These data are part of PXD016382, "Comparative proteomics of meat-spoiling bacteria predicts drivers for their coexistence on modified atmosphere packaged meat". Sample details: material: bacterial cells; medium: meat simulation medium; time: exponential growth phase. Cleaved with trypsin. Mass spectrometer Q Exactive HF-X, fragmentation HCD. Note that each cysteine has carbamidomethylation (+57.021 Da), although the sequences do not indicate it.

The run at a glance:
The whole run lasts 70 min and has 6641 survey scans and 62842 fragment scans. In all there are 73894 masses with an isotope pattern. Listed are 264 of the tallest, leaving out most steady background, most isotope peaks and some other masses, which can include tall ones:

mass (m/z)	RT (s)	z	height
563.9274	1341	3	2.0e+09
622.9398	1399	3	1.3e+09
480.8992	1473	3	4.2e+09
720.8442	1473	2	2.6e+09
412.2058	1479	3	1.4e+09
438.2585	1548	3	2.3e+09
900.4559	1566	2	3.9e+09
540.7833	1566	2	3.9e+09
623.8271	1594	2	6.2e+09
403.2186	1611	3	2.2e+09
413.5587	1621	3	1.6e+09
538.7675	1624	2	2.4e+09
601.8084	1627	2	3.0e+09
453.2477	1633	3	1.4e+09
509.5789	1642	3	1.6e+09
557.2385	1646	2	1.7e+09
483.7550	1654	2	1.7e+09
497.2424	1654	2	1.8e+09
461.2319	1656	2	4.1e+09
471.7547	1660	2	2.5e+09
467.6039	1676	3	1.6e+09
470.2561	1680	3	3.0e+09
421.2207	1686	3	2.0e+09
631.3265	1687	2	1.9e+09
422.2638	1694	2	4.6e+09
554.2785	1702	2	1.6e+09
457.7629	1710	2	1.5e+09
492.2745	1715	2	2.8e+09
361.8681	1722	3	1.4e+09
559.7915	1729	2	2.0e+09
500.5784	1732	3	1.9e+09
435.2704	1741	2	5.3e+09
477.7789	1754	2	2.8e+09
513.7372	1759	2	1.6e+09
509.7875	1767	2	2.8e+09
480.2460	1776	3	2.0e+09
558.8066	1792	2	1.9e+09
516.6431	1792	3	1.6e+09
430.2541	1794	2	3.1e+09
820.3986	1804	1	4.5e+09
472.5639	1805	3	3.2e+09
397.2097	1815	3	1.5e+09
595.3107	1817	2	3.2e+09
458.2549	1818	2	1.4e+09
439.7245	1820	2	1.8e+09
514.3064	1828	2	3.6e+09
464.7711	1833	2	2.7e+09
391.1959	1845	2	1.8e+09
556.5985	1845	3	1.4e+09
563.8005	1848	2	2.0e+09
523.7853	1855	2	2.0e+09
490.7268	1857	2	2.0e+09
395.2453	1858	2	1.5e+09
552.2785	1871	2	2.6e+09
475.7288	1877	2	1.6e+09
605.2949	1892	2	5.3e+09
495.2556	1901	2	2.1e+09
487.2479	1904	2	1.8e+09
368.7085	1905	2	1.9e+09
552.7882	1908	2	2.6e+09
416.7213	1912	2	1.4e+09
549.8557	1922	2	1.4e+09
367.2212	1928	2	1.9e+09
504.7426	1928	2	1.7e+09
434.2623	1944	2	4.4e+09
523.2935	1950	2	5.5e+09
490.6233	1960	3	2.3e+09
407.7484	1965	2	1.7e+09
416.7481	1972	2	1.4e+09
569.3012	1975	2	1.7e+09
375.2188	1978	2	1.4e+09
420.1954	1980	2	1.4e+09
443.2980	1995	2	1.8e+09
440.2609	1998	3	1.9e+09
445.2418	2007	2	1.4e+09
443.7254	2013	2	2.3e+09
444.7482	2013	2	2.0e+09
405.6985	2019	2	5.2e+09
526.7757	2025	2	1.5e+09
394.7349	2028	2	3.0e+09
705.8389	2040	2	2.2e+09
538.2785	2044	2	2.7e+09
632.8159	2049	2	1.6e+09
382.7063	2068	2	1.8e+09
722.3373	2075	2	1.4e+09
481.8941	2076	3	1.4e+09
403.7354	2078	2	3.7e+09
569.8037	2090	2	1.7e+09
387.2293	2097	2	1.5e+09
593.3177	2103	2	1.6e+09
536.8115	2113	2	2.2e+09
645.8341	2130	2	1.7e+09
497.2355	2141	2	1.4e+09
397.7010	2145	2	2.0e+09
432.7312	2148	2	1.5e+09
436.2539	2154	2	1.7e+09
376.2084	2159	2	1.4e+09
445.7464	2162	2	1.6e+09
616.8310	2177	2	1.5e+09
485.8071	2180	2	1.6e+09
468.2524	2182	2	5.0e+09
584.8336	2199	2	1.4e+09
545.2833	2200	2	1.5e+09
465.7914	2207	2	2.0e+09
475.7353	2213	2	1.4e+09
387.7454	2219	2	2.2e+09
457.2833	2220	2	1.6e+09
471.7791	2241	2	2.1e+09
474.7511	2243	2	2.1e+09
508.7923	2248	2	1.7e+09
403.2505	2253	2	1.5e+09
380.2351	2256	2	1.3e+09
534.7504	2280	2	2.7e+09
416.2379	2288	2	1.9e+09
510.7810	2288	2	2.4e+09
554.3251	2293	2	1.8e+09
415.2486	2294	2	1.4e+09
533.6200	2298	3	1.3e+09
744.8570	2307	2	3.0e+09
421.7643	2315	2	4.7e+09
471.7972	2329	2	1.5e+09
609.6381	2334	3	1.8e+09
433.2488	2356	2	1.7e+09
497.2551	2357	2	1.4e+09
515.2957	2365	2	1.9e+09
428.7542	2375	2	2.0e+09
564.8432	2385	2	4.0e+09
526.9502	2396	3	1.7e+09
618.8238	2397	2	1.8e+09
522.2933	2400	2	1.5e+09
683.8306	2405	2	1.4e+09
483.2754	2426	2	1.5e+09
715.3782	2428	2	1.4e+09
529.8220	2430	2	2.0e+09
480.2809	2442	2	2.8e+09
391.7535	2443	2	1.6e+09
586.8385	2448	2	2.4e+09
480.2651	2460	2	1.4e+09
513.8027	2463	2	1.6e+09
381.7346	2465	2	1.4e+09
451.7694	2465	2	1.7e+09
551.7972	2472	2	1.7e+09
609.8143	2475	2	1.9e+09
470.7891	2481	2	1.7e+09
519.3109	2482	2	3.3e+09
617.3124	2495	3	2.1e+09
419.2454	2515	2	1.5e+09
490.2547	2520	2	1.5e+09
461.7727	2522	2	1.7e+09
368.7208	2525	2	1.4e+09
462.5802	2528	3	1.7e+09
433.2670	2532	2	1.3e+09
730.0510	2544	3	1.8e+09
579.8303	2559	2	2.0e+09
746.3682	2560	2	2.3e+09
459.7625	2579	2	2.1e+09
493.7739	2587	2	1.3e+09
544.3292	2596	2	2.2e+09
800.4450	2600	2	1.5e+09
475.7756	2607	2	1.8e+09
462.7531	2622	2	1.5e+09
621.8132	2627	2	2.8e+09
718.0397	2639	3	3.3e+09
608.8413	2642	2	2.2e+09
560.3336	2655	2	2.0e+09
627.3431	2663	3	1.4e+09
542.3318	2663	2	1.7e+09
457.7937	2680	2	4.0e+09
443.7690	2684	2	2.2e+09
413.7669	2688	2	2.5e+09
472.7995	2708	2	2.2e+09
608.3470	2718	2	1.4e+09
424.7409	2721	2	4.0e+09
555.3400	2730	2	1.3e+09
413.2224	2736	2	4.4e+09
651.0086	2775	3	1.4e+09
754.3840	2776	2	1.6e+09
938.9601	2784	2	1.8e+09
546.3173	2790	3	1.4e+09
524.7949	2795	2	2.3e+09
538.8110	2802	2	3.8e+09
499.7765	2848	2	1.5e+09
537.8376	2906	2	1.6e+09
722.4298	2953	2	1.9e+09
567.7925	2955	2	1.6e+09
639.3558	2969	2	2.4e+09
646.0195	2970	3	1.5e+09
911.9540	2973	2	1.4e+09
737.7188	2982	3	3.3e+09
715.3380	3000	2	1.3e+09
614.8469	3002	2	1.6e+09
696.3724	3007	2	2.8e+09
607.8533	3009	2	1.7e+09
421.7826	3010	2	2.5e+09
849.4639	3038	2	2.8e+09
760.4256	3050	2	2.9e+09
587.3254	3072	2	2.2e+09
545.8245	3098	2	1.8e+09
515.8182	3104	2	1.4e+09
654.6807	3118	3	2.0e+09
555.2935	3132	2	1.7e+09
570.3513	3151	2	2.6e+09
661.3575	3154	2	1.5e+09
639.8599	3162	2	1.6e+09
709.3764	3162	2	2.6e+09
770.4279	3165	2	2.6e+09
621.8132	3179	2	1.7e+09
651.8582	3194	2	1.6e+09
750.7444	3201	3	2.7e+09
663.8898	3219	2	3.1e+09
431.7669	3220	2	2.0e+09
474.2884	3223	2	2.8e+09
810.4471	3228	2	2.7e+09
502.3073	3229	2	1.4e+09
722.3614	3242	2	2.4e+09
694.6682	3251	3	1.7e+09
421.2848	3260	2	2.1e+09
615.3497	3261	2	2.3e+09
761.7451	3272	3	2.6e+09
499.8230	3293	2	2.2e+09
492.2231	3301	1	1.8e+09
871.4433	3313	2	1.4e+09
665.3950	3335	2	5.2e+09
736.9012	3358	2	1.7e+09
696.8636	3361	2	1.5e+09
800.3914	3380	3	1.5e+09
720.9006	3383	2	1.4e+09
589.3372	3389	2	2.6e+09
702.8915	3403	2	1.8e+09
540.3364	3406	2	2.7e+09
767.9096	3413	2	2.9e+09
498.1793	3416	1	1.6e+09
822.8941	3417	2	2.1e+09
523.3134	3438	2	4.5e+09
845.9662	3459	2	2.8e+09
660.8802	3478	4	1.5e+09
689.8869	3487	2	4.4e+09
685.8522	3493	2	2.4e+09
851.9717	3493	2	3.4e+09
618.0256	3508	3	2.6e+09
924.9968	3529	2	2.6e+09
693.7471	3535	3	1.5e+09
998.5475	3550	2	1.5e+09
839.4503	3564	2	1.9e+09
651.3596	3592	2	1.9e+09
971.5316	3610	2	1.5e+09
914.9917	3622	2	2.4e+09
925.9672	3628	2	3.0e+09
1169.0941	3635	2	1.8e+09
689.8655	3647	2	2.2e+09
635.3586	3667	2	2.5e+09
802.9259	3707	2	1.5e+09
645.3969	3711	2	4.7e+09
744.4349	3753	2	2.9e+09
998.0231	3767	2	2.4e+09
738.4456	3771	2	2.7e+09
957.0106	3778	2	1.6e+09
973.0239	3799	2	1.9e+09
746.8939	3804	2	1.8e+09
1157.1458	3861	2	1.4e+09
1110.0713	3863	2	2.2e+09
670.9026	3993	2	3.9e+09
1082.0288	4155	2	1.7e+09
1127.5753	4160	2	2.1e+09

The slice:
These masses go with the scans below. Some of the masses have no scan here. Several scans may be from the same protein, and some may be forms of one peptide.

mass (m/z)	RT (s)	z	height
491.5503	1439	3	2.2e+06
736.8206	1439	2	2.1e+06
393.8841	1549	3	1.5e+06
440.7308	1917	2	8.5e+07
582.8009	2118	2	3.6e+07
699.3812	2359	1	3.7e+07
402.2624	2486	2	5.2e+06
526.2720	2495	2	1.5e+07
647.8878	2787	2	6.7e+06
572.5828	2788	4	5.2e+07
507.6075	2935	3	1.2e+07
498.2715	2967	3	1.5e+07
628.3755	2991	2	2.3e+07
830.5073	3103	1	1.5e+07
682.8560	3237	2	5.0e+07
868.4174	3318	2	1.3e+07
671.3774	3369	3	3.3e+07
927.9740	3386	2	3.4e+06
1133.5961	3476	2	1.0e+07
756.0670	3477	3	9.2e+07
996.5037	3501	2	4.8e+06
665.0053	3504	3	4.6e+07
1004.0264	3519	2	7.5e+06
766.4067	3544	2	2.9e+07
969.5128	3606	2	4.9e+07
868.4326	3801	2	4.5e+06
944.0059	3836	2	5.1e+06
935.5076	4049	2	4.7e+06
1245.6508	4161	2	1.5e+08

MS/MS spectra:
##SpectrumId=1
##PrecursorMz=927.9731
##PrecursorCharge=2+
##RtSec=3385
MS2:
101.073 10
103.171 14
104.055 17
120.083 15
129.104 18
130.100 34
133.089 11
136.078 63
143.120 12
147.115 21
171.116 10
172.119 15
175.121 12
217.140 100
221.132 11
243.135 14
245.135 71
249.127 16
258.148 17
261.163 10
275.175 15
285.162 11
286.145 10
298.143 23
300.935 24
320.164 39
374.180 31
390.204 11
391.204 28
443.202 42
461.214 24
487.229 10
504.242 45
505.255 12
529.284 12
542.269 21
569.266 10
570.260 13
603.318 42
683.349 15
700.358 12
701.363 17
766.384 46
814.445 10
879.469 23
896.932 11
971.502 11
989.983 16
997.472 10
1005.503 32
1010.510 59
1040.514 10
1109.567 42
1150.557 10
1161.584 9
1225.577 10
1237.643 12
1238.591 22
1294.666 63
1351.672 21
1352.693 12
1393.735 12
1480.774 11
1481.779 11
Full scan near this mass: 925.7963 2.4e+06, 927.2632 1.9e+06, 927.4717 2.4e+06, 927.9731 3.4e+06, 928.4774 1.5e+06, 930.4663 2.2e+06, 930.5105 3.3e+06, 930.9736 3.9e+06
Putative peptide: MIESVGQVMLYVNDQK via the M+1 peak
Reliability: 99%
Protein: VOC family protein (RAK27_02915, A0AAW9JVU3)
Peak identities: imm. Q at 101.073; imm. M at 104.055; y1-18 at 129.104; imm. Y at 136.078; y1 at 147.115; a2 at 217.140; internal IE at 243.135; b2 at 245.135; y2-17 at 258.148; y2 at 275.175; internal VGQ at 285.162; b3 at 374.180; y3 at 390.204; b4-18 at 443.202; b4 at 461.214; b5-18 at 542.269; y5 at 603.318; y6 at 766.384; y7 at 879.469; y8 at 1010.510; y10 at 1237.643; y11 at 1294.666; y12 at 1393.735; y13 at 1480.774; y13 isotope at 1481.779

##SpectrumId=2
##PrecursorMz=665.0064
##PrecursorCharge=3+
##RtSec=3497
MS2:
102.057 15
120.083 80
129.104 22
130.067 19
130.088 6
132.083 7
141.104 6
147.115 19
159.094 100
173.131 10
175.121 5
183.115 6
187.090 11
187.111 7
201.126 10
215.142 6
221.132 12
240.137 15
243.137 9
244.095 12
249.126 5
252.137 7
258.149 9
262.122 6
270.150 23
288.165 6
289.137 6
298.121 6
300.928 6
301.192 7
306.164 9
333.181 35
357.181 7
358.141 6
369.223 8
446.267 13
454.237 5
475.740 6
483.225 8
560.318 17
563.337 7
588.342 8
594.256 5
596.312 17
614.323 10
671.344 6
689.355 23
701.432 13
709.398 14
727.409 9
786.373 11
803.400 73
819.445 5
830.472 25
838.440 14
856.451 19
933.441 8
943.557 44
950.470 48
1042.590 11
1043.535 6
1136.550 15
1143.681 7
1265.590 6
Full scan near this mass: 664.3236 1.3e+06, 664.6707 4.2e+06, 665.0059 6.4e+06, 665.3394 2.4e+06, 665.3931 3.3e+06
Putative peptide: EKQDLLEWFNENIGEK via the M+1 peak
Reliability: 99%
Protein: Transcriptional regulator (RAK27_00985, A0AAW9JUS6)
Peak identities: a1 at 102.057; imm. F at 120.083; y1-18 at 129.104; y1-17 at 130.088; y1 at 147.115; imm. W at 159.094; internal LE-28 at 215.142; b2-18 at 240.137; internal LE at 243.137; internal QD at 244.095; b2 at 258.149; internal FN at 262.122; y3 at 333.181; internal QDL at 357.181; internal NEN at 358.141; y4 at 446.267; y8(2+) at 475.740; b4-18 at 483.225; b5-18 at 596.312; b5 at 614.323; y6-18 at 671.344; y6 at 689.355; b6-18 at 709.398; b6 at 727.409; y7-17 at 786.373; y7 at 803.400; b7-18 at 838.440; b7 at 856.451; y8-17 at 933.441; y8 at 950.470; y9 at 1136.550; y10 at 1265.590

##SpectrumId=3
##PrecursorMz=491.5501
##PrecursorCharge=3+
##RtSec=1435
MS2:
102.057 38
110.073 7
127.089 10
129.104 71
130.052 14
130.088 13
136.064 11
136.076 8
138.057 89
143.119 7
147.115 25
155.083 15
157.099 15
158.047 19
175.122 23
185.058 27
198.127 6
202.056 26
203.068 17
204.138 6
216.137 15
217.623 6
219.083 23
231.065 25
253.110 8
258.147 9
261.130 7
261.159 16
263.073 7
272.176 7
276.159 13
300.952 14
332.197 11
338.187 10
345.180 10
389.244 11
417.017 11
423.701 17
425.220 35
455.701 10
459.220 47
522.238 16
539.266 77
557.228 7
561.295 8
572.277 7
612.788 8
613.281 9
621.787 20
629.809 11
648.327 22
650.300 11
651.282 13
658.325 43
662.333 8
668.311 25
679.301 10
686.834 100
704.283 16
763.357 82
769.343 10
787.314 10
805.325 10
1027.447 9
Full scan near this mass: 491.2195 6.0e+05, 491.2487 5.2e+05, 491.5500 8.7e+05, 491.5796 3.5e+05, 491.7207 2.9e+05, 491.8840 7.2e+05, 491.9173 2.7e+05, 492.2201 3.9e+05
Putative peptide: N[Deamidated]DSKEETENSYR
Reliability: 99%
Protein: Transcriptional regulator (RAK27_00985, A0AAW9JUS6)
Peak identities: imm. E at 102.057; imm. Y at 136.076; y1 at 175.122; a2 at 203.068; b2 at 231.065; y4-18(2+) at 261.130; y2 at 338.187; internal SKE at 345.180; y3 at 425.220; y4-17 at 522.238; y4 at 539.266; b5-18 at 557.228; y10-18(2+) at 612.788; y10-17(2+) at 613.281; y10(2+) at 621.787; y5-18 at 650.300; y5-17 at 651.282; y5 at 668.311; y11(2+) at 679.301; b6 at 704.283; y6 at 769.343; b7-18 at 787.314; b7 at 805.325; y8 at 1027.447

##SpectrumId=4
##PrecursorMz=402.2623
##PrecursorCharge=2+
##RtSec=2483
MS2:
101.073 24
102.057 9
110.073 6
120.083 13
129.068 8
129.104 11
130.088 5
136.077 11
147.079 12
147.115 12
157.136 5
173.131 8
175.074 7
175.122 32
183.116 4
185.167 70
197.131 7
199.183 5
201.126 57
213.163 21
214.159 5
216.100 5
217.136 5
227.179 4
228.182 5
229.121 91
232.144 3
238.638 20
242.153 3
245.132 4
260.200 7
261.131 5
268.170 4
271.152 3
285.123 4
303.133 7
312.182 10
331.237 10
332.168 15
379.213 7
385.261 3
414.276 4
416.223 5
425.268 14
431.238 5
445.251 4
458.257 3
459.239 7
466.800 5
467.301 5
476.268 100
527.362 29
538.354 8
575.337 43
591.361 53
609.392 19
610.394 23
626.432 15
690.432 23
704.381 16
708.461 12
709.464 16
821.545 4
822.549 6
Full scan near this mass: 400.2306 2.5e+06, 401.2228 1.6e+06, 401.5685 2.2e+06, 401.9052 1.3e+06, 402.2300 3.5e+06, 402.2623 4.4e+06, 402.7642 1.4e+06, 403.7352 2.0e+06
Putative peptide: IVLM[Oxidation]AIK
Reliability: 95%
Protein: Transcriptional regulator (RAK27_00985, A0AAW9JUS6)
Peak identities: y1-18 at 129.104; y1-17 at 130.088; y1 at 147.115; a2 at 185.167; b2 at 213.163; y2 at 260.200; y3 at 331.237; internal LM[Oxidation]A at 332.168; y4-64 at 414.276; internal VLM[Oxidation]A at 431.238; internal LM[Oxidation]AI at 445.251; y5-64 at 527.362; y5 at 591.361; y6-64 at 626.432; y6 at 690.432

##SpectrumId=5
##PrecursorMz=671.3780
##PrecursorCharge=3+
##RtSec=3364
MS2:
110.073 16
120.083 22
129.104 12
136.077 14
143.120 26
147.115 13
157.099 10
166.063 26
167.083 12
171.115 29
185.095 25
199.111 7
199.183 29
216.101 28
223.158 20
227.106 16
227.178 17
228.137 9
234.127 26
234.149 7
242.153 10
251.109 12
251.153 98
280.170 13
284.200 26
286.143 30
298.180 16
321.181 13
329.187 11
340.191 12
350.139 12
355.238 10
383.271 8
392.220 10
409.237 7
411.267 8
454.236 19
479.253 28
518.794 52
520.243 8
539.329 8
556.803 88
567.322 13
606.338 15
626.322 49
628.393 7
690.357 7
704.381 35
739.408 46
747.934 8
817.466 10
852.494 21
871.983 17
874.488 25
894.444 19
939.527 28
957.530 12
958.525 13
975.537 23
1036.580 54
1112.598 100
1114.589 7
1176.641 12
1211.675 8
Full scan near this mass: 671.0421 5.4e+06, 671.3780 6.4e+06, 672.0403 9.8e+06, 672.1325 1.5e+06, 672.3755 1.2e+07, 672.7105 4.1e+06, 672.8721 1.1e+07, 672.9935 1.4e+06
Putative peptide: LHPELNLGTPSILFSASSK via the M+1 peak
Reliability: 99%
Protein: VOC family protein (RAK27_02915, A0AAW9JVU3)
Peak identities: imm. H at 110.073; imm. F at 120.083; y1-18 at 129.104; internal LG-28 at 143.120; y1 at 147.115; internal PS-28 at 157.099; internal PS-18 at 167.083; internal LG at 171.115; internal PS at 185.095; internal TP at 199.111; internal IL-28 at 199.183; a2 at 223.158; internal PE at 227.106; internal IL at 227.178; internal LN at 228.137; y2 at 234.149; b2 at 251.153; internal PSI-18 at 280.170; internal TPS at 286.143; internal PSI at 298.180; y3 at 321.181; internal PEL at 340.191; y4 at 392.220; b7(2+) at 409.237; internal PSIL at 411.267; internal PELN at 454.236; y5 at 479.253; y10(2+) at 518.794; internal PELNL at 567.322; y6 at 626.322; b6 at 704.381; y7 at 739.408; b7 at 817.466; y8 at 852.494; y17-18(2+) at 871.983; b8 at 874.488; y9 at 939.527; b9-18 at 957.530; b9 at 975.537; y10 at 1036.580; y12-18 at 1176.641

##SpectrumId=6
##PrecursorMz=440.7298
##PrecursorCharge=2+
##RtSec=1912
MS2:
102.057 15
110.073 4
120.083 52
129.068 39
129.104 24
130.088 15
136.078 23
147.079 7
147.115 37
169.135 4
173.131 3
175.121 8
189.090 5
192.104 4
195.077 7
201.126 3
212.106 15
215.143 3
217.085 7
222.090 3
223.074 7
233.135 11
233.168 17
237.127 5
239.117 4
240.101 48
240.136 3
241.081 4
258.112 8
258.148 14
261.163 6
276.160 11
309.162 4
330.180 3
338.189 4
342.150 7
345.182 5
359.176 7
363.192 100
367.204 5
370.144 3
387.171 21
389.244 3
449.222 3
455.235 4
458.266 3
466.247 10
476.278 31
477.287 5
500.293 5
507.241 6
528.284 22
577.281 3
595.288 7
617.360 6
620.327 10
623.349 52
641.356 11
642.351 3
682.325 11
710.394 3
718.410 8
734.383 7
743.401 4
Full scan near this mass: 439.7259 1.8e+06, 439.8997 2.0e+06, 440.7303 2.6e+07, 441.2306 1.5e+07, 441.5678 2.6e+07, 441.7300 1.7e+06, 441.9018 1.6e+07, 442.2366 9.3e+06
Putative peptide: EQFISEK
Reliability: 99%
Protein: Transcriptional regulator (RAK27_00985, A0AAW9JUS6)
Peak identities: a1 at 102.057; imm. F at 120.083; y1-18 at 129.104; y1-17 at 130.088; y1 at 147.115; internal IS-28 at 173.131; internal SE-28 at 189.090; internal IS at 201.126; internal SE at 217.085; internal FI-28 at 233.168; b2-18 at 240.101; b2 at 258.112; y2-18 at 258.148; internal FI at 261.163; y2 at 276.160; y3-18 at 345.182; y3 at 363.192; y6-18(2+) at 367.204; b3-18 at 387.171; y4-18 at 458.266; y4 at 476.278; y5 at 623.349; y6-17 at 734.383
Probably co-isolated: LREEISEQYR (3+, m/z 441.57): y1 at 175.121; y2 at 338.189; y3 at 466.247; b4 at 528.284; y4 at 595.288; y5 at 682.325

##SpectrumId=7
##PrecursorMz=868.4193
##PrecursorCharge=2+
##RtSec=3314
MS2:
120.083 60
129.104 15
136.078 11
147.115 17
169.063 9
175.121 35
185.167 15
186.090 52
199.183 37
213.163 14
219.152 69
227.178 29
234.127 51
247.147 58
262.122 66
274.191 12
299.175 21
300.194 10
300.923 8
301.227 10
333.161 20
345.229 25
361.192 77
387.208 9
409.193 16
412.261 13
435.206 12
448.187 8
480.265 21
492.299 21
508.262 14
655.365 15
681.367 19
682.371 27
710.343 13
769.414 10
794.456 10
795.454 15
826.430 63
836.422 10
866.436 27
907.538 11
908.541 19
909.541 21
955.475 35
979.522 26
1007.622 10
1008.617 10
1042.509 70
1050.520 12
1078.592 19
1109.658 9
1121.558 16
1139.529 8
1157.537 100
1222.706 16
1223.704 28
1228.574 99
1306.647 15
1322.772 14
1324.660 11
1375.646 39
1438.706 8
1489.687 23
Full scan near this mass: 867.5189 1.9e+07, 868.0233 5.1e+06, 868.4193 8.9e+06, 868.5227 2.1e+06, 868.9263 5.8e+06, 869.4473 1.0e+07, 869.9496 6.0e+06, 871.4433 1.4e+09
Putative peptide: VFNFADSEGNYFAVR
Reliability: 99%
Protein: VOC family protein (RAK27_02915, A0AAW9JVU3)
Peak identities: imm. F at 120.083; imm. Y at 136.078; y1 at 175.121; a2 at 219.152; internal FN-28 at 234.127; b2 at 247.147; internal FN at 262.122; y2 at 274.191; internal NFA at 333.161; y3 at 345.229; b3 at 361.192; internal FNF at 409.193; internal NFAD at 448.187; a4 at 480.265; y4 at 492.299; b4 at 508.262; y5 at 655.365; y6 at 769.414; y7 at 826.430; y8 at 955.475; y9 at 1042.509; y10-18 at 1139.529; y10 at 1157.537; y11 at 1228.574; y12 at 1375.646; y13 at 1489.687
Probably co-isolated: VLSMGQADVDAFENLK (2+, m/z 868.94): y1 at 147.115; b2 at 213.163; b3 at 300.194; y7 at 836.422; y9 at 1050.520; y10 at 1121.558; y12 at 1306.647

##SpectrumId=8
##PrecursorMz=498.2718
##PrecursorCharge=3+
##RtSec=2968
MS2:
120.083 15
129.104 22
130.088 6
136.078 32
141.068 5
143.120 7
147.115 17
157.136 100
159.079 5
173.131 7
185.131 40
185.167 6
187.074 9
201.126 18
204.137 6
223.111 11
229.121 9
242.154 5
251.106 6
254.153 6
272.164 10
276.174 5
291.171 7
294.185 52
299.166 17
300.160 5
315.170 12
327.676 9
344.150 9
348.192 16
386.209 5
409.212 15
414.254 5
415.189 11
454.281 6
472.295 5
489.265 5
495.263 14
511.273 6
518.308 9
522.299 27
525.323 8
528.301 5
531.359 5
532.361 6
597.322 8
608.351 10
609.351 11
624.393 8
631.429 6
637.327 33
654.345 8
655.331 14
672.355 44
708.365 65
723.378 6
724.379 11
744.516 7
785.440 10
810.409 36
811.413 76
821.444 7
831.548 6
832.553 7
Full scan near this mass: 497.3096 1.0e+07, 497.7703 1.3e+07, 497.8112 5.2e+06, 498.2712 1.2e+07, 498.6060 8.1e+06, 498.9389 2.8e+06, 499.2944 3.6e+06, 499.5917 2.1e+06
Putative peptide: KWVNSGIADLDFK
Reliability: 99%
Protein: Transcriptional regulator (RAK27_00985, A0AAW9JUS6)
Peak identities: imm. F at 120.083; y1-18 at 129.104; y1-17 at 130.088; y1 at 147.115; internal GIA at 242.154; y2-18 at 276.174; y2 at 294.185; b5-18(2+) at 299.166; internal IAD at 300.160; b6-18(2+) at 327.676; internal DLD at 344.150; y3 at 409.212; b3 at 414.254; internal ADLD at 415.189; b4-17 at 511.273; y4 at 522.299; b4 at 528.301; b5-18 at 597.322; y5 at 637.327; b6-18 at 654.345; b6-17 at 655.331; b6 at 672.355; y6 at 708.365; b7 at 785.440; y7 at 821.444

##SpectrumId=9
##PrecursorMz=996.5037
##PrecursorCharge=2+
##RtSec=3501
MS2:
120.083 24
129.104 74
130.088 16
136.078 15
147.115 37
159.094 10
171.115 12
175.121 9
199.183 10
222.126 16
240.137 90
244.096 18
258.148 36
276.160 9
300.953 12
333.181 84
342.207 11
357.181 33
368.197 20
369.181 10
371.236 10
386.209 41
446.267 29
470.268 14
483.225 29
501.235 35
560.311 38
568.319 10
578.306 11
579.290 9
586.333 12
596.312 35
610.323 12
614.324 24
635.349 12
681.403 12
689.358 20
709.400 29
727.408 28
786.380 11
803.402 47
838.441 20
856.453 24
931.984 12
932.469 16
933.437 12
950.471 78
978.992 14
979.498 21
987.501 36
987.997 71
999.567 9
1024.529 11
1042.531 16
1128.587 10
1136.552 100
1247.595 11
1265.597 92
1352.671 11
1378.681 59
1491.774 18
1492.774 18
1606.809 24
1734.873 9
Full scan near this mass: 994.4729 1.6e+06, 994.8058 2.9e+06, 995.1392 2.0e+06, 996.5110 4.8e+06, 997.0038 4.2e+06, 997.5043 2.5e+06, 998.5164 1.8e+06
Putative peptide: EKQDLLEWFNENIGEK
Reliability: 99%
Protein: Transcriptional regulator (RAK27_00985, A0AAW9JUS6)
Peak identities: imm. F at 120.083; y1-18 at 129.104; y1-17 at 130.088; y1 at 147.115; imm. W at 159.094; internal IG at 171.115; b2-18 at 240.137; internal QD at 244.096; b2 at 258.148; y2 at 276.160; y3 at 333.181; internal DLL at 342.207; internal QDL at 357.181; b3-18 at 368.197; b3-17 at 369.181; b3 at 386.209; y4 at 446.267; internal QDLL at 470.268; b4-18 at 483.225; b4 at 501.235; y5 at 560.311; b5-18 at 596.312; b5 at 614.324; y6 at 689.358; b6-18 at 709.400; b6 at 727.408; y7-17 at 786.380; y7 at 803.402; b7-18 at 838.441; b7 at 856.453; y15(2+) at 931.984; y8-17 at 933.437; y8 at 950.471; p-18(2+) at 987.501; p-17(2+) at 987.997; b8-18 at 1024.529; b8 at 1042.531; y9 at 1136.552; y10-18 at 1247.595; y10 at 1265.597; y11 at 1378.681; y12 at 1491.774; y12 isotope at 1492.774; y13 at 1606.809

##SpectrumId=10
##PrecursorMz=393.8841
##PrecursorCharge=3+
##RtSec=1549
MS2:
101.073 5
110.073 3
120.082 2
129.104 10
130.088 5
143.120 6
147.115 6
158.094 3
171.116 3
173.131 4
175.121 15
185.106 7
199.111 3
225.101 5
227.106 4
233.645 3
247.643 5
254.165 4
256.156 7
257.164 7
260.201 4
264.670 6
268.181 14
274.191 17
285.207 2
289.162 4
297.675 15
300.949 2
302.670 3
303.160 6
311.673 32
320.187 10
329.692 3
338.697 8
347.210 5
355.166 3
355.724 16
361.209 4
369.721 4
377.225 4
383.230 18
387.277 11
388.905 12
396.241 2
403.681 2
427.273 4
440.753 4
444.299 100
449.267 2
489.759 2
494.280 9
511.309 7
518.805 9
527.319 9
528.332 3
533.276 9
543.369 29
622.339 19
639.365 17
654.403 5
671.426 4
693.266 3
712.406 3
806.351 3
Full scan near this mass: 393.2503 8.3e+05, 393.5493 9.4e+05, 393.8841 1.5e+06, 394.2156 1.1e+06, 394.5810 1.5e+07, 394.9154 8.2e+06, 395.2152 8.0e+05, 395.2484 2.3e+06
Putative peptide: unknown

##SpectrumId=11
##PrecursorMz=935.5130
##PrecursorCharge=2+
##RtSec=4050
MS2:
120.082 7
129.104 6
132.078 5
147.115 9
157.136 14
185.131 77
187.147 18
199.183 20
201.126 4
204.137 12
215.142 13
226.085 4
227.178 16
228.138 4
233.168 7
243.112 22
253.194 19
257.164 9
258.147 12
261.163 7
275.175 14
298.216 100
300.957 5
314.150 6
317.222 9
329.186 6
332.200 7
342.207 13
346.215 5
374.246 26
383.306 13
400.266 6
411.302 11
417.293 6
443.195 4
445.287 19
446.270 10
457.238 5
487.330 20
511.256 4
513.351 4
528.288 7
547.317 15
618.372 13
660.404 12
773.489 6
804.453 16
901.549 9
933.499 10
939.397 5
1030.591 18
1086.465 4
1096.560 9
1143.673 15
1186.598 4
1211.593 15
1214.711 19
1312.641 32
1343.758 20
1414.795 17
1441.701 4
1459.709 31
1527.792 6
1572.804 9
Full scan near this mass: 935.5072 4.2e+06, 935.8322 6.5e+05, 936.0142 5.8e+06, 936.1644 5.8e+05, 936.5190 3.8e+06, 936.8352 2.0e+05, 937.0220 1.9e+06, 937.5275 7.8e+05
Putative peptide: IALLFTDYEWMLVQK
Reliability: 90%
Protein: Transcriptional regulator (RAK27_00985, A0AAW9JUS6)
Peak identities: imm. F at 120.082; y1-18 at 129.104; y1 at 147.115; a2 at 157.136; b2 at 185.131; internal LL-28 at 199.183; internal LL at 227.178; internal VQ at 228.138; internal LF-28 at 233.168; y2-18 at 257.164; y2-17 at 258.147; internal LF at 261.163; y2 at 275.175; b3 at 298.216; y3 at 374.246; a4 at 383.306; b4 at 411.302; internal ALLF at 445.287; y4 at 487.330; y5 at 618.372; y6 at 804.453; y7 at 933.499; y8 at 1096.560; y9 at 1211.593; y10 at 1312.641; y11-18 at 1441.701; y11 at 1459.709; y12 at 1572.804
Probably co-isolated: TLNQAEALEQILTELGK (2+, m/z 936.02): y2 at 204.137; b2 at 215.142; y3 at 317.222; b3 at 329.186; y4 at 446.270; b5 at 528.288; y5 at 547.317; y6 at 660.404; y7 at 773.489; y8 at 901.549; y9 at 1030.591; y10 at 1143.673; y11 at 1214.711; y12 at 1343.758; y13 at 1414.795

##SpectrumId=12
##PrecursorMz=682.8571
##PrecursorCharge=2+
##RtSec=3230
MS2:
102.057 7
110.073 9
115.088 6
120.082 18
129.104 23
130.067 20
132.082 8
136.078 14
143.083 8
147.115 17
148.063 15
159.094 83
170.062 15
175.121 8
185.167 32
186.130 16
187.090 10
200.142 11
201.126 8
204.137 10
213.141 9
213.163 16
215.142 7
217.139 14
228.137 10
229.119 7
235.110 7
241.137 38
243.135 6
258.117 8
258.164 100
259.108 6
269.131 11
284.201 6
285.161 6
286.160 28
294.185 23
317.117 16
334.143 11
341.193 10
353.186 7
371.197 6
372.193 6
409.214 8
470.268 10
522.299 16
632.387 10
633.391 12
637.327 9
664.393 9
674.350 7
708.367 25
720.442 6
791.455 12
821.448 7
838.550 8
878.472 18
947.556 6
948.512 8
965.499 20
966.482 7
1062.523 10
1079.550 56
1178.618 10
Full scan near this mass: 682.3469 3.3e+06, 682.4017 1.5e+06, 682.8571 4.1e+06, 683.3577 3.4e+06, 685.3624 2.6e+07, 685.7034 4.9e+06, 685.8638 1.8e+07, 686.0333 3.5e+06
Relative to scan 8, this peptide measures about 128.09 Da lighter. Shared peaks include that scan's y1, y2, y3, y4, y5, y6 and y7. Shifted by that mass: that scan's b3 to 286.160 (b2 here).
Putative peptide: WVNSGIADLDFK
Reliability: 99%
Protein: Transcriptional regulator (RAK27_00985, A0AAW9JUS6)
Peak identities: imm. F at 120.082; y1-18 at 129.104; y1 at 147.115; imm. W at 159.094; internal DL-28 at 201.126; internal DL at 229.119; a2 at 258.164; internal NSG at 259.108; b2 at 286.160; y2 at 294.185; internal NSGI at 372.193; y3 at 409.214; y4 at 522.299; y5 at 637.327; y6 at 708.367; y7 at 821.448; y8 at 878.472; y9 at 965.499; y10-17 at 1062.523; y10 at 1079.550; y11 at 1178.618

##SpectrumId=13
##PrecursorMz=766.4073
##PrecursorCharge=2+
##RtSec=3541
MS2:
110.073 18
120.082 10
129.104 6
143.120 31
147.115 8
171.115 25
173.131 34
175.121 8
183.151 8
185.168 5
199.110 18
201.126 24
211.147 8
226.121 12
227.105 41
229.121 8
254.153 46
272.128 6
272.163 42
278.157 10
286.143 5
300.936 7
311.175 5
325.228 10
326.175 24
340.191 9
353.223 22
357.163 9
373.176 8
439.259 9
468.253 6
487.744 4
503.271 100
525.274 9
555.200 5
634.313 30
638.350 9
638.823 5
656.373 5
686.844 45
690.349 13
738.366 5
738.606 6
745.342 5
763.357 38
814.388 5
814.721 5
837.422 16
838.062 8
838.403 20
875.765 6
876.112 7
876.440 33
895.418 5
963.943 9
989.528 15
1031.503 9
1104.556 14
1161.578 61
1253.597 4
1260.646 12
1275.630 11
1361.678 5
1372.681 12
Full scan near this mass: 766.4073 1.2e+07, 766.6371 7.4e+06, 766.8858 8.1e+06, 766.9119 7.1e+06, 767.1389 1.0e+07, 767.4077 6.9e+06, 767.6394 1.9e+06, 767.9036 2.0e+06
Putative peptide: GITVGDLIEMPQMK
Reliability: 99%
Protein: VOC family protein (RAK27_02915, A0AAW9JVU3)
Peak identities: y1-18 at 129.104; a2 at 143.120; y1 at 147.115; b2 at 171.115; internal TV-28 at 173.131; internal TV at 201.126; internal PQ at 226.121; internal DL at 229.121; b3-18 at 254.153; internal VGD at 272.128; b3 at 272.163; y2 at 278.157; internal GDL at 286.143; b4-18 at 353.223; internal MPQ at 357.163; internal TVGD at 373.176; y4 at 503.271; b6-18 at 525.274; y5 at 634.313; b7 at 656.373; y6-18 at 745.342; y6 at 763.357; y7 at 876.440; y8 at 989.528; y9 at 1104.556; y10 at 1161.578; y11 at 1260.646

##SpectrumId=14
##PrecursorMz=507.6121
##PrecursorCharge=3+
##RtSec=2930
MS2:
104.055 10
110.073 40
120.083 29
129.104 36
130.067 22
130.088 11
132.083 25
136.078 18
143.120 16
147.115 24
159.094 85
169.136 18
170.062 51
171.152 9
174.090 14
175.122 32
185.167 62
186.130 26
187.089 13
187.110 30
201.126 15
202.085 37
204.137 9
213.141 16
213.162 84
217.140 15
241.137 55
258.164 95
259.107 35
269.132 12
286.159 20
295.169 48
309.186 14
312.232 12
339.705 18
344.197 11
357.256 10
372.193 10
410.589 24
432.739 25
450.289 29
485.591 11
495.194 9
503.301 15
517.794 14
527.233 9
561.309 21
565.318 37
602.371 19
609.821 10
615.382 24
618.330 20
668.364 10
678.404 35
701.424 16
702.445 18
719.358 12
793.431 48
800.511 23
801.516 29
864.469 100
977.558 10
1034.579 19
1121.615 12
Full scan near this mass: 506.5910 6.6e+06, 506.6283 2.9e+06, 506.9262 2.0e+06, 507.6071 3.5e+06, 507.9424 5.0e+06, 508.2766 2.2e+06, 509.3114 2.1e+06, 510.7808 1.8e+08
Relative to scan 12, the neutral mass is about 156.11 Da heavier. Recurring here: that scan's b2. Shifted by that mass: scan 12's y2 to 450.289 (y3 here), y3 to 565.318 (y4 here), y4 to 678.404 (y5 here), y5 to 793.431 (y6 here), y6 to 864.469 (y7 here).
Putative peptide: WVNSGIADLDFKR
Reliability: 90%
Protein: Transcriptional regulator (RAK27_00985, A0AAW9JUS6)
Peak identities: imm. F at 120.083; imm. W at 159.094; y1 at 175.122; a2 at 258.164; internal NSG at 259.107; b2 at 286.159; y5(2+) at 339.705; internal NSGI at 372.193; y7(2+) at 432.739; y3 at 450.289; y9(2+) at 517.794; b5-17 at 527.233; y10(2+) at 561.309; y4 at 565.318; y11-17(2+) at 609.821; y11(2+) at 618.330; y5 at 678.404; y6 at 793.431; y7 at 864.469; y8 at 977.558; y9 at 1034.579; y10 at 1121.615
Probably co-isolated: VIVVVSAIGR (2+, m/z 506.84): b2 at 213.162; b3 at 312.232; y5 at 503.301; y6 at 602.371; y8 at 800.511

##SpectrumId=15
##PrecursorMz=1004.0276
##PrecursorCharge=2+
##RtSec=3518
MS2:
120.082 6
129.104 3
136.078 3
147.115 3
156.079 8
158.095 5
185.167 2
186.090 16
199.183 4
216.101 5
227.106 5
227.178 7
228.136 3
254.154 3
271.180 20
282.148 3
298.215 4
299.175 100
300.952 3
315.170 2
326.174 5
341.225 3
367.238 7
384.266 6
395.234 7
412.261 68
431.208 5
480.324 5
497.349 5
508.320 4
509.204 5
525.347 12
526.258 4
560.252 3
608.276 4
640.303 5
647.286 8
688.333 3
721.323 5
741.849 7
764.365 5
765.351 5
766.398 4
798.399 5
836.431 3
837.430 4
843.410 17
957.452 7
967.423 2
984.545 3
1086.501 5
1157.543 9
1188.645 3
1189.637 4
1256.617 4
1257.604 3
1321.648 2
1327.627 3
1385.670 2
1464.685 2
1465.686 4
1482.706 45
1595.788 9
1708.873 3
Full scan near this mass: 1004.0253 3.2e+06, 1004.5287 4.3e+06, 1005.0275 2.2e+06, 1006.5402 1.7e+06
Putative peptide: NALILPEVAENPVSEFQH
Reliability: 99%
Protein: Transcriptional regulator (RAK27_00985, A0AAW9JUS6)
Peak identities: imm. F at 120.082; y1 at 156.079; a2 at 158.095; b2 at 186.090; internal LI-28 at 199.183; internal PE at 227.106; internal LI at 227.178; a3 at 271.180; b3-17 at 282.148; internal ALI at 298.215; b3 at 299.175; internal PEV at 326.174; a4 at 384.266; b4-17 at 395.234; b4 at 412.261; y3 at 431.208; a5 at 497.349; b5-17 at 508.320; b5 at 525.347; internal PEVAE at 526.258; y4 at 560.252; internal PEVAEN at 640.303; y5 at 647.286; y13(2+) at 741.849; y14(2+) at 798.399; y7 at 843.410; y8 at 957.452; y9 at 1086.501; y10 at 1157.543; y11 at 1256.617; y13-18 at 1464.685; y13-17 at 1465.686; y13 at 1482.706; y14 at 1595.788; y15 at 1708.873

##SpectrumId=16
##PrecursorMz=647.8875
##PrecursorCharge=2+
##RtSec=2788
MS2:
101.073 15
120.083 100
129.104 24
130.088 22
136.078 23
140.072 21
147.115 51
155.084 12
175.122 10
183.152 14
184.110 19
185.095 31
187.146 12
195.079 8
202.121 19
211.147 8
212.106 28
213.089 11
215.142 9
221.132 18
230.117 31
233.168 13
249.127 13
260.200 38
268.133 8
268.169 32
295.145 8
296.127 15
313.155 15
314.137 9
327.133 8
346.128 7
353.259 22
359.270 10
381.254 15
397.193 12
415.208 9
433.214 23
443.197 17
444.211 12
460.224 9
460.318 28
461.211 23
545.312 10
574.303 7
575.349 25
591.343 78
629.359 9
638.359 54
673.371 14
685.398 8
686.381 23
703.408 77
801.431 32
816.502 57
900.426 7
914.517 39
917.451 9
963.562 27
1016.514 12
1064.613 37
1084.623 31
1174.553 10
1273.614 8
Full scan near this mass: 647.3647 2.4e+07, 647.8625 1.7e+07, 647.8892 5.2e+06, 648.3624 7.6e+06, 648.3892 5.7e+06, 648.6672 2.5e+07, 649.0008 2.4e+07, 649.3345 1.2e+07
Putative peptide: LPGIIQQQIER
Reliability: 99%
Protein: Transcriptional regulator (RAK27_00985, A0AAW9JUS6)
Peak identities: imm. Q at 101.073; y1 at 175.122; a2 at 183.152; b2 at 211.147; b3 at 268.169; a4 at 353.259; b4 at 381.254; y4 at 545.312; y10(2+) at 591.343; y5 at 673.371; y6 at 801.431; y7 at 914.517; y9 at 1084.623
Probably co-isolated: QTTFIQDTVIK (2+, m/z 647.36): y1 at 147.115; b2 at 230.117; y2 at 260.200; y3 at 359.270; y4 at 460.318; y5 at 575.349; y6 at 703.408; y8 at 963.562; y9 at 1064.613

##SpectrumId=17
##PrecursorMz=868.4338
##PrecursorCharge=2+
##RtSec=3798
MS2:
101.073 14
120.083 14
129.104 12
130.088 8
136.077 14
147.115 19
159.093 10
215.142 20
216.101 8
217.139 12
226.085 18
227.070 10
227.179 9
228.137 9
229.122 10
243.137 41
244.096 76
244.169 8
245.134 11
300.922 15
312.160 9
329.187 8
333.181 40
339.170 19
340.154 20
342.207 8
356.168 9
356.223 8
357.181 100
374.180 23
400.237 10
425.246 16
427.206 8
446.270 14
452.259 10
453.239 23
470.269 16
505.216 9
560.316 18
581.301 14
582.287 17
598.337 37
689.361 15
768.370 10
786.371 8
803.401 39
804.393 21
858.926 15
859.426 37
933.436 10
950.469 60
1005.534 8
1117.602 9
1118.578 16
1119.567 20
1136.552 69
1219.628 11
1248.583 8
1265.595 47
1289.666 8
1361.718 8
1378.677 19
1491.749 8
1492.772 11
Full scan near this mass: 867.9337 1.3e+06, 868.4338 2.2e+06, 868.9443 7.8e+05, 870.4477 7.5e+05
Putative peptide: QDLLEWFNENIGEK via the M+1 peak
Reliability: 99%
Protein: Transcriptional regulator (RAK27_00985, A0AAW9JUS6)
Peak identities: a1 at 101.073; imm. F at 120.083; y1-18 at 129.104; y1-17 at 130.088; y1 at 147.115; imm. W at 159.093; internal LE-28 at 215.142; a2 at 216.101; b2-18 at 226.085; b2-17 at 227.070; internal LL at 227.179; internal NI at 228.137; internal DL at 229.122; internal LE at 243.137; b2 at 244.096; a3 at 329.187; y3 at 333.181; b3-18 at 339.170; b3-17 at 340.154; internal DLL at 342.207; internal LLE at 356.223; b3 at 357.181; y4 at 446.270; b4-18 at 452.259; b4-17 at 453.239; b4 at 470.269; y5 at 560.316; b5-18 at 581.301; b5-17 at 582.287; y6 at 689.361; b6-17 at 768.370; y7-17 at 786.371; y7 at 803.401; p-18(2+) at 858.926; p-17(2+) at 859.426; y8-17 at 933.436; y8 at 950.469; y9 at 1136.552; y10 at 1265.595; y11 at 1378.677

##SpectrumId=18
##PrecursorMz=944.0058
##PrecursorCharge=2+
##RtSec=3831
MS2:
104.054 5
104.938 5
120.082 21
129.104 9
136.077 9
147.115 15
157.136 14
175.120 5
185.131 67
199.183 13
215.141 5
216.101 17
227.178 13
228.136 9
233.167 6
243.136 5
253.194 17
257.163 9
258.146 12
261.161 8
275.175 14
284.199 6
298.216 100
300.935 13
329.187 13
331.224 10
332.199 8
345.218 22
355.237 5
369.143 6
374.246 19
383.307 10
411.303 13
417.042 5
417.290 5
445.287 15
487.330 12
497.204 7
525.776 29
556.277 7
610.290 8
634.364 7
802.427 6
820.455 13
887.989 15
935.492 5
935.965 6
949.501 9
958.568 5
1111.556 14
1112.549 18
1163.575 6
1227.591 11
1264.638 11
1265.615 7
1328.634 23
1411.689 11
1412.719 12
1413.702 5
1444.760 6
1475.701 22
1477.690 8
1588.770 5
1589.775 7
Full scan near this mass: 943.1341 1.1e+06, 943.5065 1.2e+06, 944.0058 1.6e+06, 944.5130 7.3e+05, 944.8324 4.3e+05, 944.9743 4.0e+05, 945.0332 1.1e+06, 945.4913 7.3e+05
Putative peptide: IALLFTDYEWM[Oxidation]LVQK via the M+1 peak
Reliability: 98%
Protein: Transcriptional regulator (RAK27_00985, A0AAW9JUS6)
Peak identities: imm. M at 104.054; imm. F at 120.082; y1-18 at 129.104; imm. Y at 136.077; y1 at 147.115; a2 at 157.136; b2 at 185.131; internal LL-28 at 199.183; internal LL at 227.178; internal VQ at 228.136; internal LF-28 at 233.167; y2-18 at 257.163; y2-17 at 258.146; internal LF at 261.161; y2 at 275.175; b3 at 298.216; y3 at 374.246; a4 at 383.307; b4 at 411.303; internal ALLF at 445.287; y4 at 487.330; y5 at 634.364; y6 at 820.455; y7 at 949.501; y8 at 1112.549; y9 at 1227.591; y10-64 at 1264.638; y10 at 1328.634; y11 at 1475.701; y12 at 1588.770; y12 isotope at 1589.775

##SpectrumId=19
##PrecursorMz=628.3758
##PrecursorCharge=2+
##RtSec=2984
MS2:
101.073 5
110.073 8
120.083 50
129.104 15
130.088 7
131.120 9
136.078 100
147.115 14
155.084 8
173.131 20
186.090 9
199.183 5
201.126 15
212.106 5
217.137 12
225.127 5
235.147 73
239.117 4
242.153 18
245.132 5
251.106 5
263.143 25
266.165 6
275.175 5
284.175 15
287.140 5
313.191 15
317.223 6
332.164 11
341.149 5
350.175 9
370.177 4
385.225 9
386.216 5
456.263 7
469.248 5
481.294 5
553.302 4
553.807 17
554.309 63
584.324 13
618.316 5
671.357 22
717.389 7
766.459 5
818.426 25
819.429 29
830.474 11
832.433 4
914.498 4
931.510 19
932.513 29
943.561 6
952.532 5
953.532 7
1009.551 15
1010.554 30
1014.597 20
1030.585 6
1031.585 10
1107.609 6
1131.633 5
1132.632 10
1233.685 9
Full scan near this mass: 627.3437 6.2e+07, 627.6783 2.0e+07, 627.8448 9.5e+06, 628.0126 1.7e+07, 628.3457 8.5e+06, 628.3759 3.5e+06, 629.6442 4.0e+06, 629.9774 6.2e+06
Putative peptide: IQAIIVDQLDK
Reliability: 90%
Protein: Acyl carrier protein (acpP, A0AAW9JRT9)
Peak identities: imm. Q at 101.073; y1-18 at 129.104; y1-17 at 130.088; y1 at 147.115; b2-17 at 225.127; b2 at 242.153; b3 at 313.191; y5 at 618.316; y6 at 717.389; y7 at 830.474; y8 at 943.561; y9 at 1014.597
Probably co-isolated: VYSLGQTTVIFSGAATHK (3+, m/z 627.35): b2 at 263.143; y2 at 284.175; b3 at 350.175; y3 at 385.225; y4 at 456.263; y6 at 584.324; y7 at 671.357; y8 at 818.426; y9 at 931.510; y10 at 1030.585; y11 at 1131.633

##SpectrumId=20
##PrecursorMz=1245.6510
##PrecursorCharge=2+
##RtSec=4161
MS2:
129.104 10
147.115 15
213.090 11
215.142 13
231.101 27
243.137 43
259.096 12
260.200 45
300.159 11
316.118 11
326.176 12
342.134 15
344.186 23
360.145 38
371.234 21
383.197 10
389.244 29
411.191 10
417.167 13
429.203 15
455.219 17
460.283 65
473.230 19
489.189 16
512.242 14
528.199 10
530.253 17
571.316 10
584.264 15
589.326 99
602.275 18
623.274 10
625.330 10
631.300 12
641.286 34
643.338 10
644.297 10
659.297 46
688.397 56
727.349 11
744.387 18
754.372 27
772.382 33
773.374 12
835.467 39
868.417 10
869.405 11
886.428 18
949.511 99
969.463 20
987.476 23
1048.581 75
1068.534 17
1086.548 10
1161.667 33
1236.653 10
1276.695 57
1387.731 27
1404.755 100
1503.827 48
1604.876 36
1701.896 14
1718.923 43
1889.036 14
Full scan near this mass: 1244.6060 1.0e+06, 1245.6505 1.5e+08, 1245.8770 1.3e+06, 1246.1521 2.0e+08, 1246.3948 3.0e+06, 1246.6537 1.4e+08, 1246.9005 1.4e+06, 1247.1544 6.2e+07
Putative peptide: IETEEGLNTVQDIVNFVEAELK
Reliability: 99%
Protein: Acyl carrier protein (acpP, A0AAW9JRT9)
Peak identities: y1-18 at 129.104; y1 at 147.115; internal ET-18 at 213.090; a2 at 215.142; internal ET at 231.101; b2 at 243.137; internal EE at 259.096; y2 at 260.200; internal EGL at 300.159; internal EEG at 316.118; b3-18 at 326.176; internal ETE-18 at 342.134; b3 at 344.186; internal ETE at 360.145; y3-18 at 371.234; y3 at 389.244; internal TEEG at 417.167; internal EEGL at 429.203; b4-18 at 455.219; y4 at 460.283; b4 at 473.230; internal ETEE at 489.189; y5-18 at 571.316; b5-18 at 584.264; y5 at 589.326; b5 at 602.275; a6 at 631.300; b6-18 at 641.286; b6 at 659.297; y6 at 688.397; a7 at 744.387; b7-18 at 754.372; b7 at 772.382; y7 at 835.467; b8-18 at 868.417; b8-17 at 869.405; b8 at 886.428; y8 at 949.511; b9-18 at 969.463; b9 at 987.476; y9 at 1048.581; b10-18 at 1068.534; b10 at 1086.548; y10 at 1161.667; p-18(2+) at 1236.653; y11 at 1276.695; y12-17 at 1387.731; y12 at 1404.755; y13 at 1503.827; y14 at 1604.876; y15-17 at 1701.896; y15 at 1718.923; y17 at 1889.036

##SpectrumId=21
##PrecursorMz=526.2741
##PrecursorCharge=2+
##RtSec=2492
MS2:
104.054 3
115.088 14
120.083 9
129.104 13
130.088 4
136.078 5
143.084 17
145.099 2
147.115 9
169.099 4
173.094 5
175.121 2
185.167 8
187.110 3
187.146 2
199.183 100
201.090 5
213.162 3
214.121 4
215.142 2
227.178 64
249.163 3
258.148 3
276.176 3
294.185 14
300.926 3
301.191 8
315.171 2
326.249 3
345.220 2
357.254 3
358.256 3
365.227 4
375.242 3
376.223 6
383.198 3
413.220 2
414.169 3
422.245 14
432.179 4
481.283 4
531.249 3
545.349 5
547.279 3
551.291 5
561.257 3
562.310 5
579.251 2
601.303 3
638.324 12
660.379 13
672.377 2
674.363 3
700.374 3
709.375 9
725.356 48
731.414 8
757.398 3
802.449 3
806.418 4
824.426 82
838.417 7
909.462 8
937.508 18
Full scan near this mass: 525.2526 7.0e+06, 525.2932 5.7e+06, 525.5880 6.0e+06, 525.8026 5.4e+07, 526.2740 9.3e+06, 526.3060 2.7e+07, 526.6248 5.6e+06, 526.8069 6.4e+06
Putative peptide: AAAEFWTQK
Reliability: 99%
Protein: VOC family protein (RAK27_02915, A0AAW9JVU3)
Peak identities: a2 at 115.088; imm. F at 120.083; y1-18 at 129.104; y1-17 at 130.088; b2 at 143.084; y1 at 147.115; b3 at 214.121; y2-17 at 258.148; y3 at 376.223; y4 at 562.310; y5 at 709.375; y6 at 838.417; y7 at 909.462
Probably co-isolated: ILVSSEGAFK (2+, m/z 525.80): b2 at 227.178; y2 at 294.185; b3 at 326.249; y4 at 422.245; y5 at 551.291; y6 at 638.324; y7 at 725.356; y8 at 824.426; y9 at 937.508

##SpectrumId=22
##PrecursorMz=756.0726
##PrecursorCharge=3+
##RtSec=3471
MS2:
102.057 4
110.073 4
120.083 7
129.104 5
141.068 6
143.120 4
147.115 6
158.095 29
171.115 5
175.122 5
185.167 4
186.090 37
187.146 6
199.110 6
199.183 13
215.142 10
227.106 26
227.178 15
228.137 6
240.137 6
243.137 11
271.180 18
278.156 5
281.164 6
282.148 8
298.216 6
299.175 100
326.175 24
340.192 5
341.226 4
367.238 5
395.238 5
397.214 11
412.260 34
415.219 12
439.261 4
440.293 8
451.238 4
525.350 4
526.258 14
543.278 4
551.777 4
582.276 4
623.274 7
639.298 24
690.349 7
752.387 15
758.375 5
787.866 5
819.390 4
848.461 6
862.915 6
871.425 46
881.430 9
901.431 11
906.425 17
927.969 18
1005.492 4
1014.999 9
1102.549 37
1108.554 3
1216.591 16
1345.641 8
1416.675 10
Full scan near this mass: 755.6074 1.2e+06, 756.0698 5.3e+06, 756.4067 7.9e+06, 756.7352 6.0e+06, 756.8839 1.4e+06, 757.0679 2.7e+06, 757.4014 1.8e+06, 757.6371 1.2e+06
Relative to scan 15, the neutral mass is about 259.16 Da heavier. Recurring here: that scan's b2, b3, b4 and b5. Moved by the same mass: scan 15's y3 to 690.349 (y5 here), y4 to 819.390 (y6 here), y5 to 906.425 (y7 here), y7 to 1102.549 (y9 here), y8 to 1216.591 (y10 here).
Putative peptide: NALILPEVAENPVSEFQHMK
Reliability: 90%
Protein: Transcriptional regulator (RAK27_00985, A0AAW9JUS6)
Peak identities: imm. E at 102.057; imm. H at 110.073; imm. F at 120.083; y1-18 at 129.104; internal VA-28 at 143.120; y1 at 147.115; a2 at 158.095; internal VA at 171.115; b2 at 186.090; internal PE-28 at 199.110; internal LI-28 at 199.183; internal PE at 227.106; internal LI at 227.178; a3 at 271.180; y2 at 278.156; b3-18 at 281.164; b3-17 at 282.148; internal ALI at 298.216; b3 at 299.175; internal PEV at 326.175; internal LPE at 340.192; b4-17 at 395.238; internal PEVA at 397.214; b4 at 412.260; y3 at 415.219; internal LPEV at 439.261; b5 at 525.350; internal PEVAE at 526.258; y4 at 543.278; y9(2+) at 551.777; y5 at 690.349; y13(2+) at 758.375; y6 at 819.390; y15-17(2+) at 862.915; y15(2+) at 871.425; y7 at 906.425; y16(2+) at 927.969; y8 at 1005.492; y9 at 1102.549; y10 at 1216.591; y11 at 1345.641; y12 at 1416.675

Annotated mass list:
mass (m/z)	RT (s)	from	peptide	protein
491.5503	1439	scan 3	N[Deamidated]DSKEETENSYR	Transcriptional regulator (A0AAW9JUS6)
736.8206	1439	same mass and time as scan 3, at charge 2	N[Deamidated]DSKEETENSYR	Transcriptional regulator (A0AAW9JUS6)
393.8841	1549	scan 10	no label	-
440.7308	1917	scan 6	EQFISEK	Transcriptional regulator (A0AAW9JUS6)
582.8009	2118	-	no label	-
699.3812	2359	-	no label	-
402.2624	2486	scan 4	IVLM[Oxidation]AIK	Transcriptional regulator (A0AAW9JUS6)
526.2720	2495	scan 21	AAAEFWTQK	VOC family protein (A0AAW9JVU3)
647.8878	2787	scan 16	LPGIIQQQIER	Transcriptional regulator (A0AAW9JUS6)
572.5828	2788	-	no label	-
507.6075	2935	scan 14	WVNSGIADLDFKR	Transcriptional regulator (A0AAW9JUS6)
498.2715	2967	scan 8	KWVNSGIADLDFK	Transcriptional regulator (A0AAW9JUS6)
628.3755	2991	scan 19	IQAIIVDQLDK	acpP
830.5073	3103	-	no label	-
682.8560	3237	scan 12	WVNSGIADLDFK	Transcriptional regulator (A0AAW9JUS6)
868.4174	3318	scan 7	VFNFADSEGNYFAVR	VOC family protein (A0AAW9JVU3)
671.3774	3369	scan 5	LHPELNLGTPSILFSASSK via the M+1 peak	VOC family protein (A0AAW9JVU3)
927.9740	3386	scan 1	MIESVGQVMLYVNDQK via the M+1 peak	VOC family protein (A0AAW9JVU3)
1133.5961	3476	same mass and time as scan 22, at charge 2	NALILPEVAENPVSEFQHMK	Transcriptional regulator (A0AAW9JUS6)
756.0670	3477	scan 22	NALILPEVAENPVSEFQHMK	Transcriptional regulator (A0AAW9JUS6)
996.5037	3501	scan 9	EKQDLLEWFNENIGEK	Transcriptional regulator (A0AAW9JUS6)
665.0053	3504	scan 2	EKQDLLEWFNENIGEK via the M+1 peak	Transcriptional regulator (A0AAW9JUS6)
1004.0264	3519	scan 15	NALILPEVAENPVSEFQH	Transcriptional regulator (A0AAW9JUS6)
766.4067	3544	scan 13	GITVGDLIEMPQMK	VOC family protein (A0AAW9JVU3)
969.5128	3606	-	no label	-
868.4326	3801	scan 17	QDLLEWFNENIGEK via the M+1 peak	Transcriptional regulator (A0AAW9JUS6)
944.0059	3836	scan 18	IALLFTDYEWM[Oxidation]LVQK via the M+1 peak	Transcriptional regulator (A0AAW9JUS6)
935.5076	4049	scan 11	IALLFTDYEWMLVQK	Transcriptional regulator (A0AAW9JUS6)
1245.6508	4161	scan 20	IETEEGLNTVQDIVNFVEAELK	acpP

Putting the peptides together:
- Scans 1, 5, 7, 13 and 21: 5 peptides of VOC family protein (RAK27_02915, A0AAW9JVU3). These scans cover residues 1-25, 66-84 and 96-124 of its 126 residues.
- Scans 2, 3, 4, 6, 8, 9, 11, 12, 14, 15, 16, 17, 18 and 22: 12 peptides of Transcriptional regulator (RAK27_00985, A0AAW9JUS6). These scans cover residues 8-21, 53-67, 71-90, 96-121 and 147-173 of its 179 residues.
- Scans 19 and 20: 2 peptides of Acyl carrier protein (acpP, A0AAW9JRT9). These scans cover residues 6-16 and 53-74 of its 76 residues.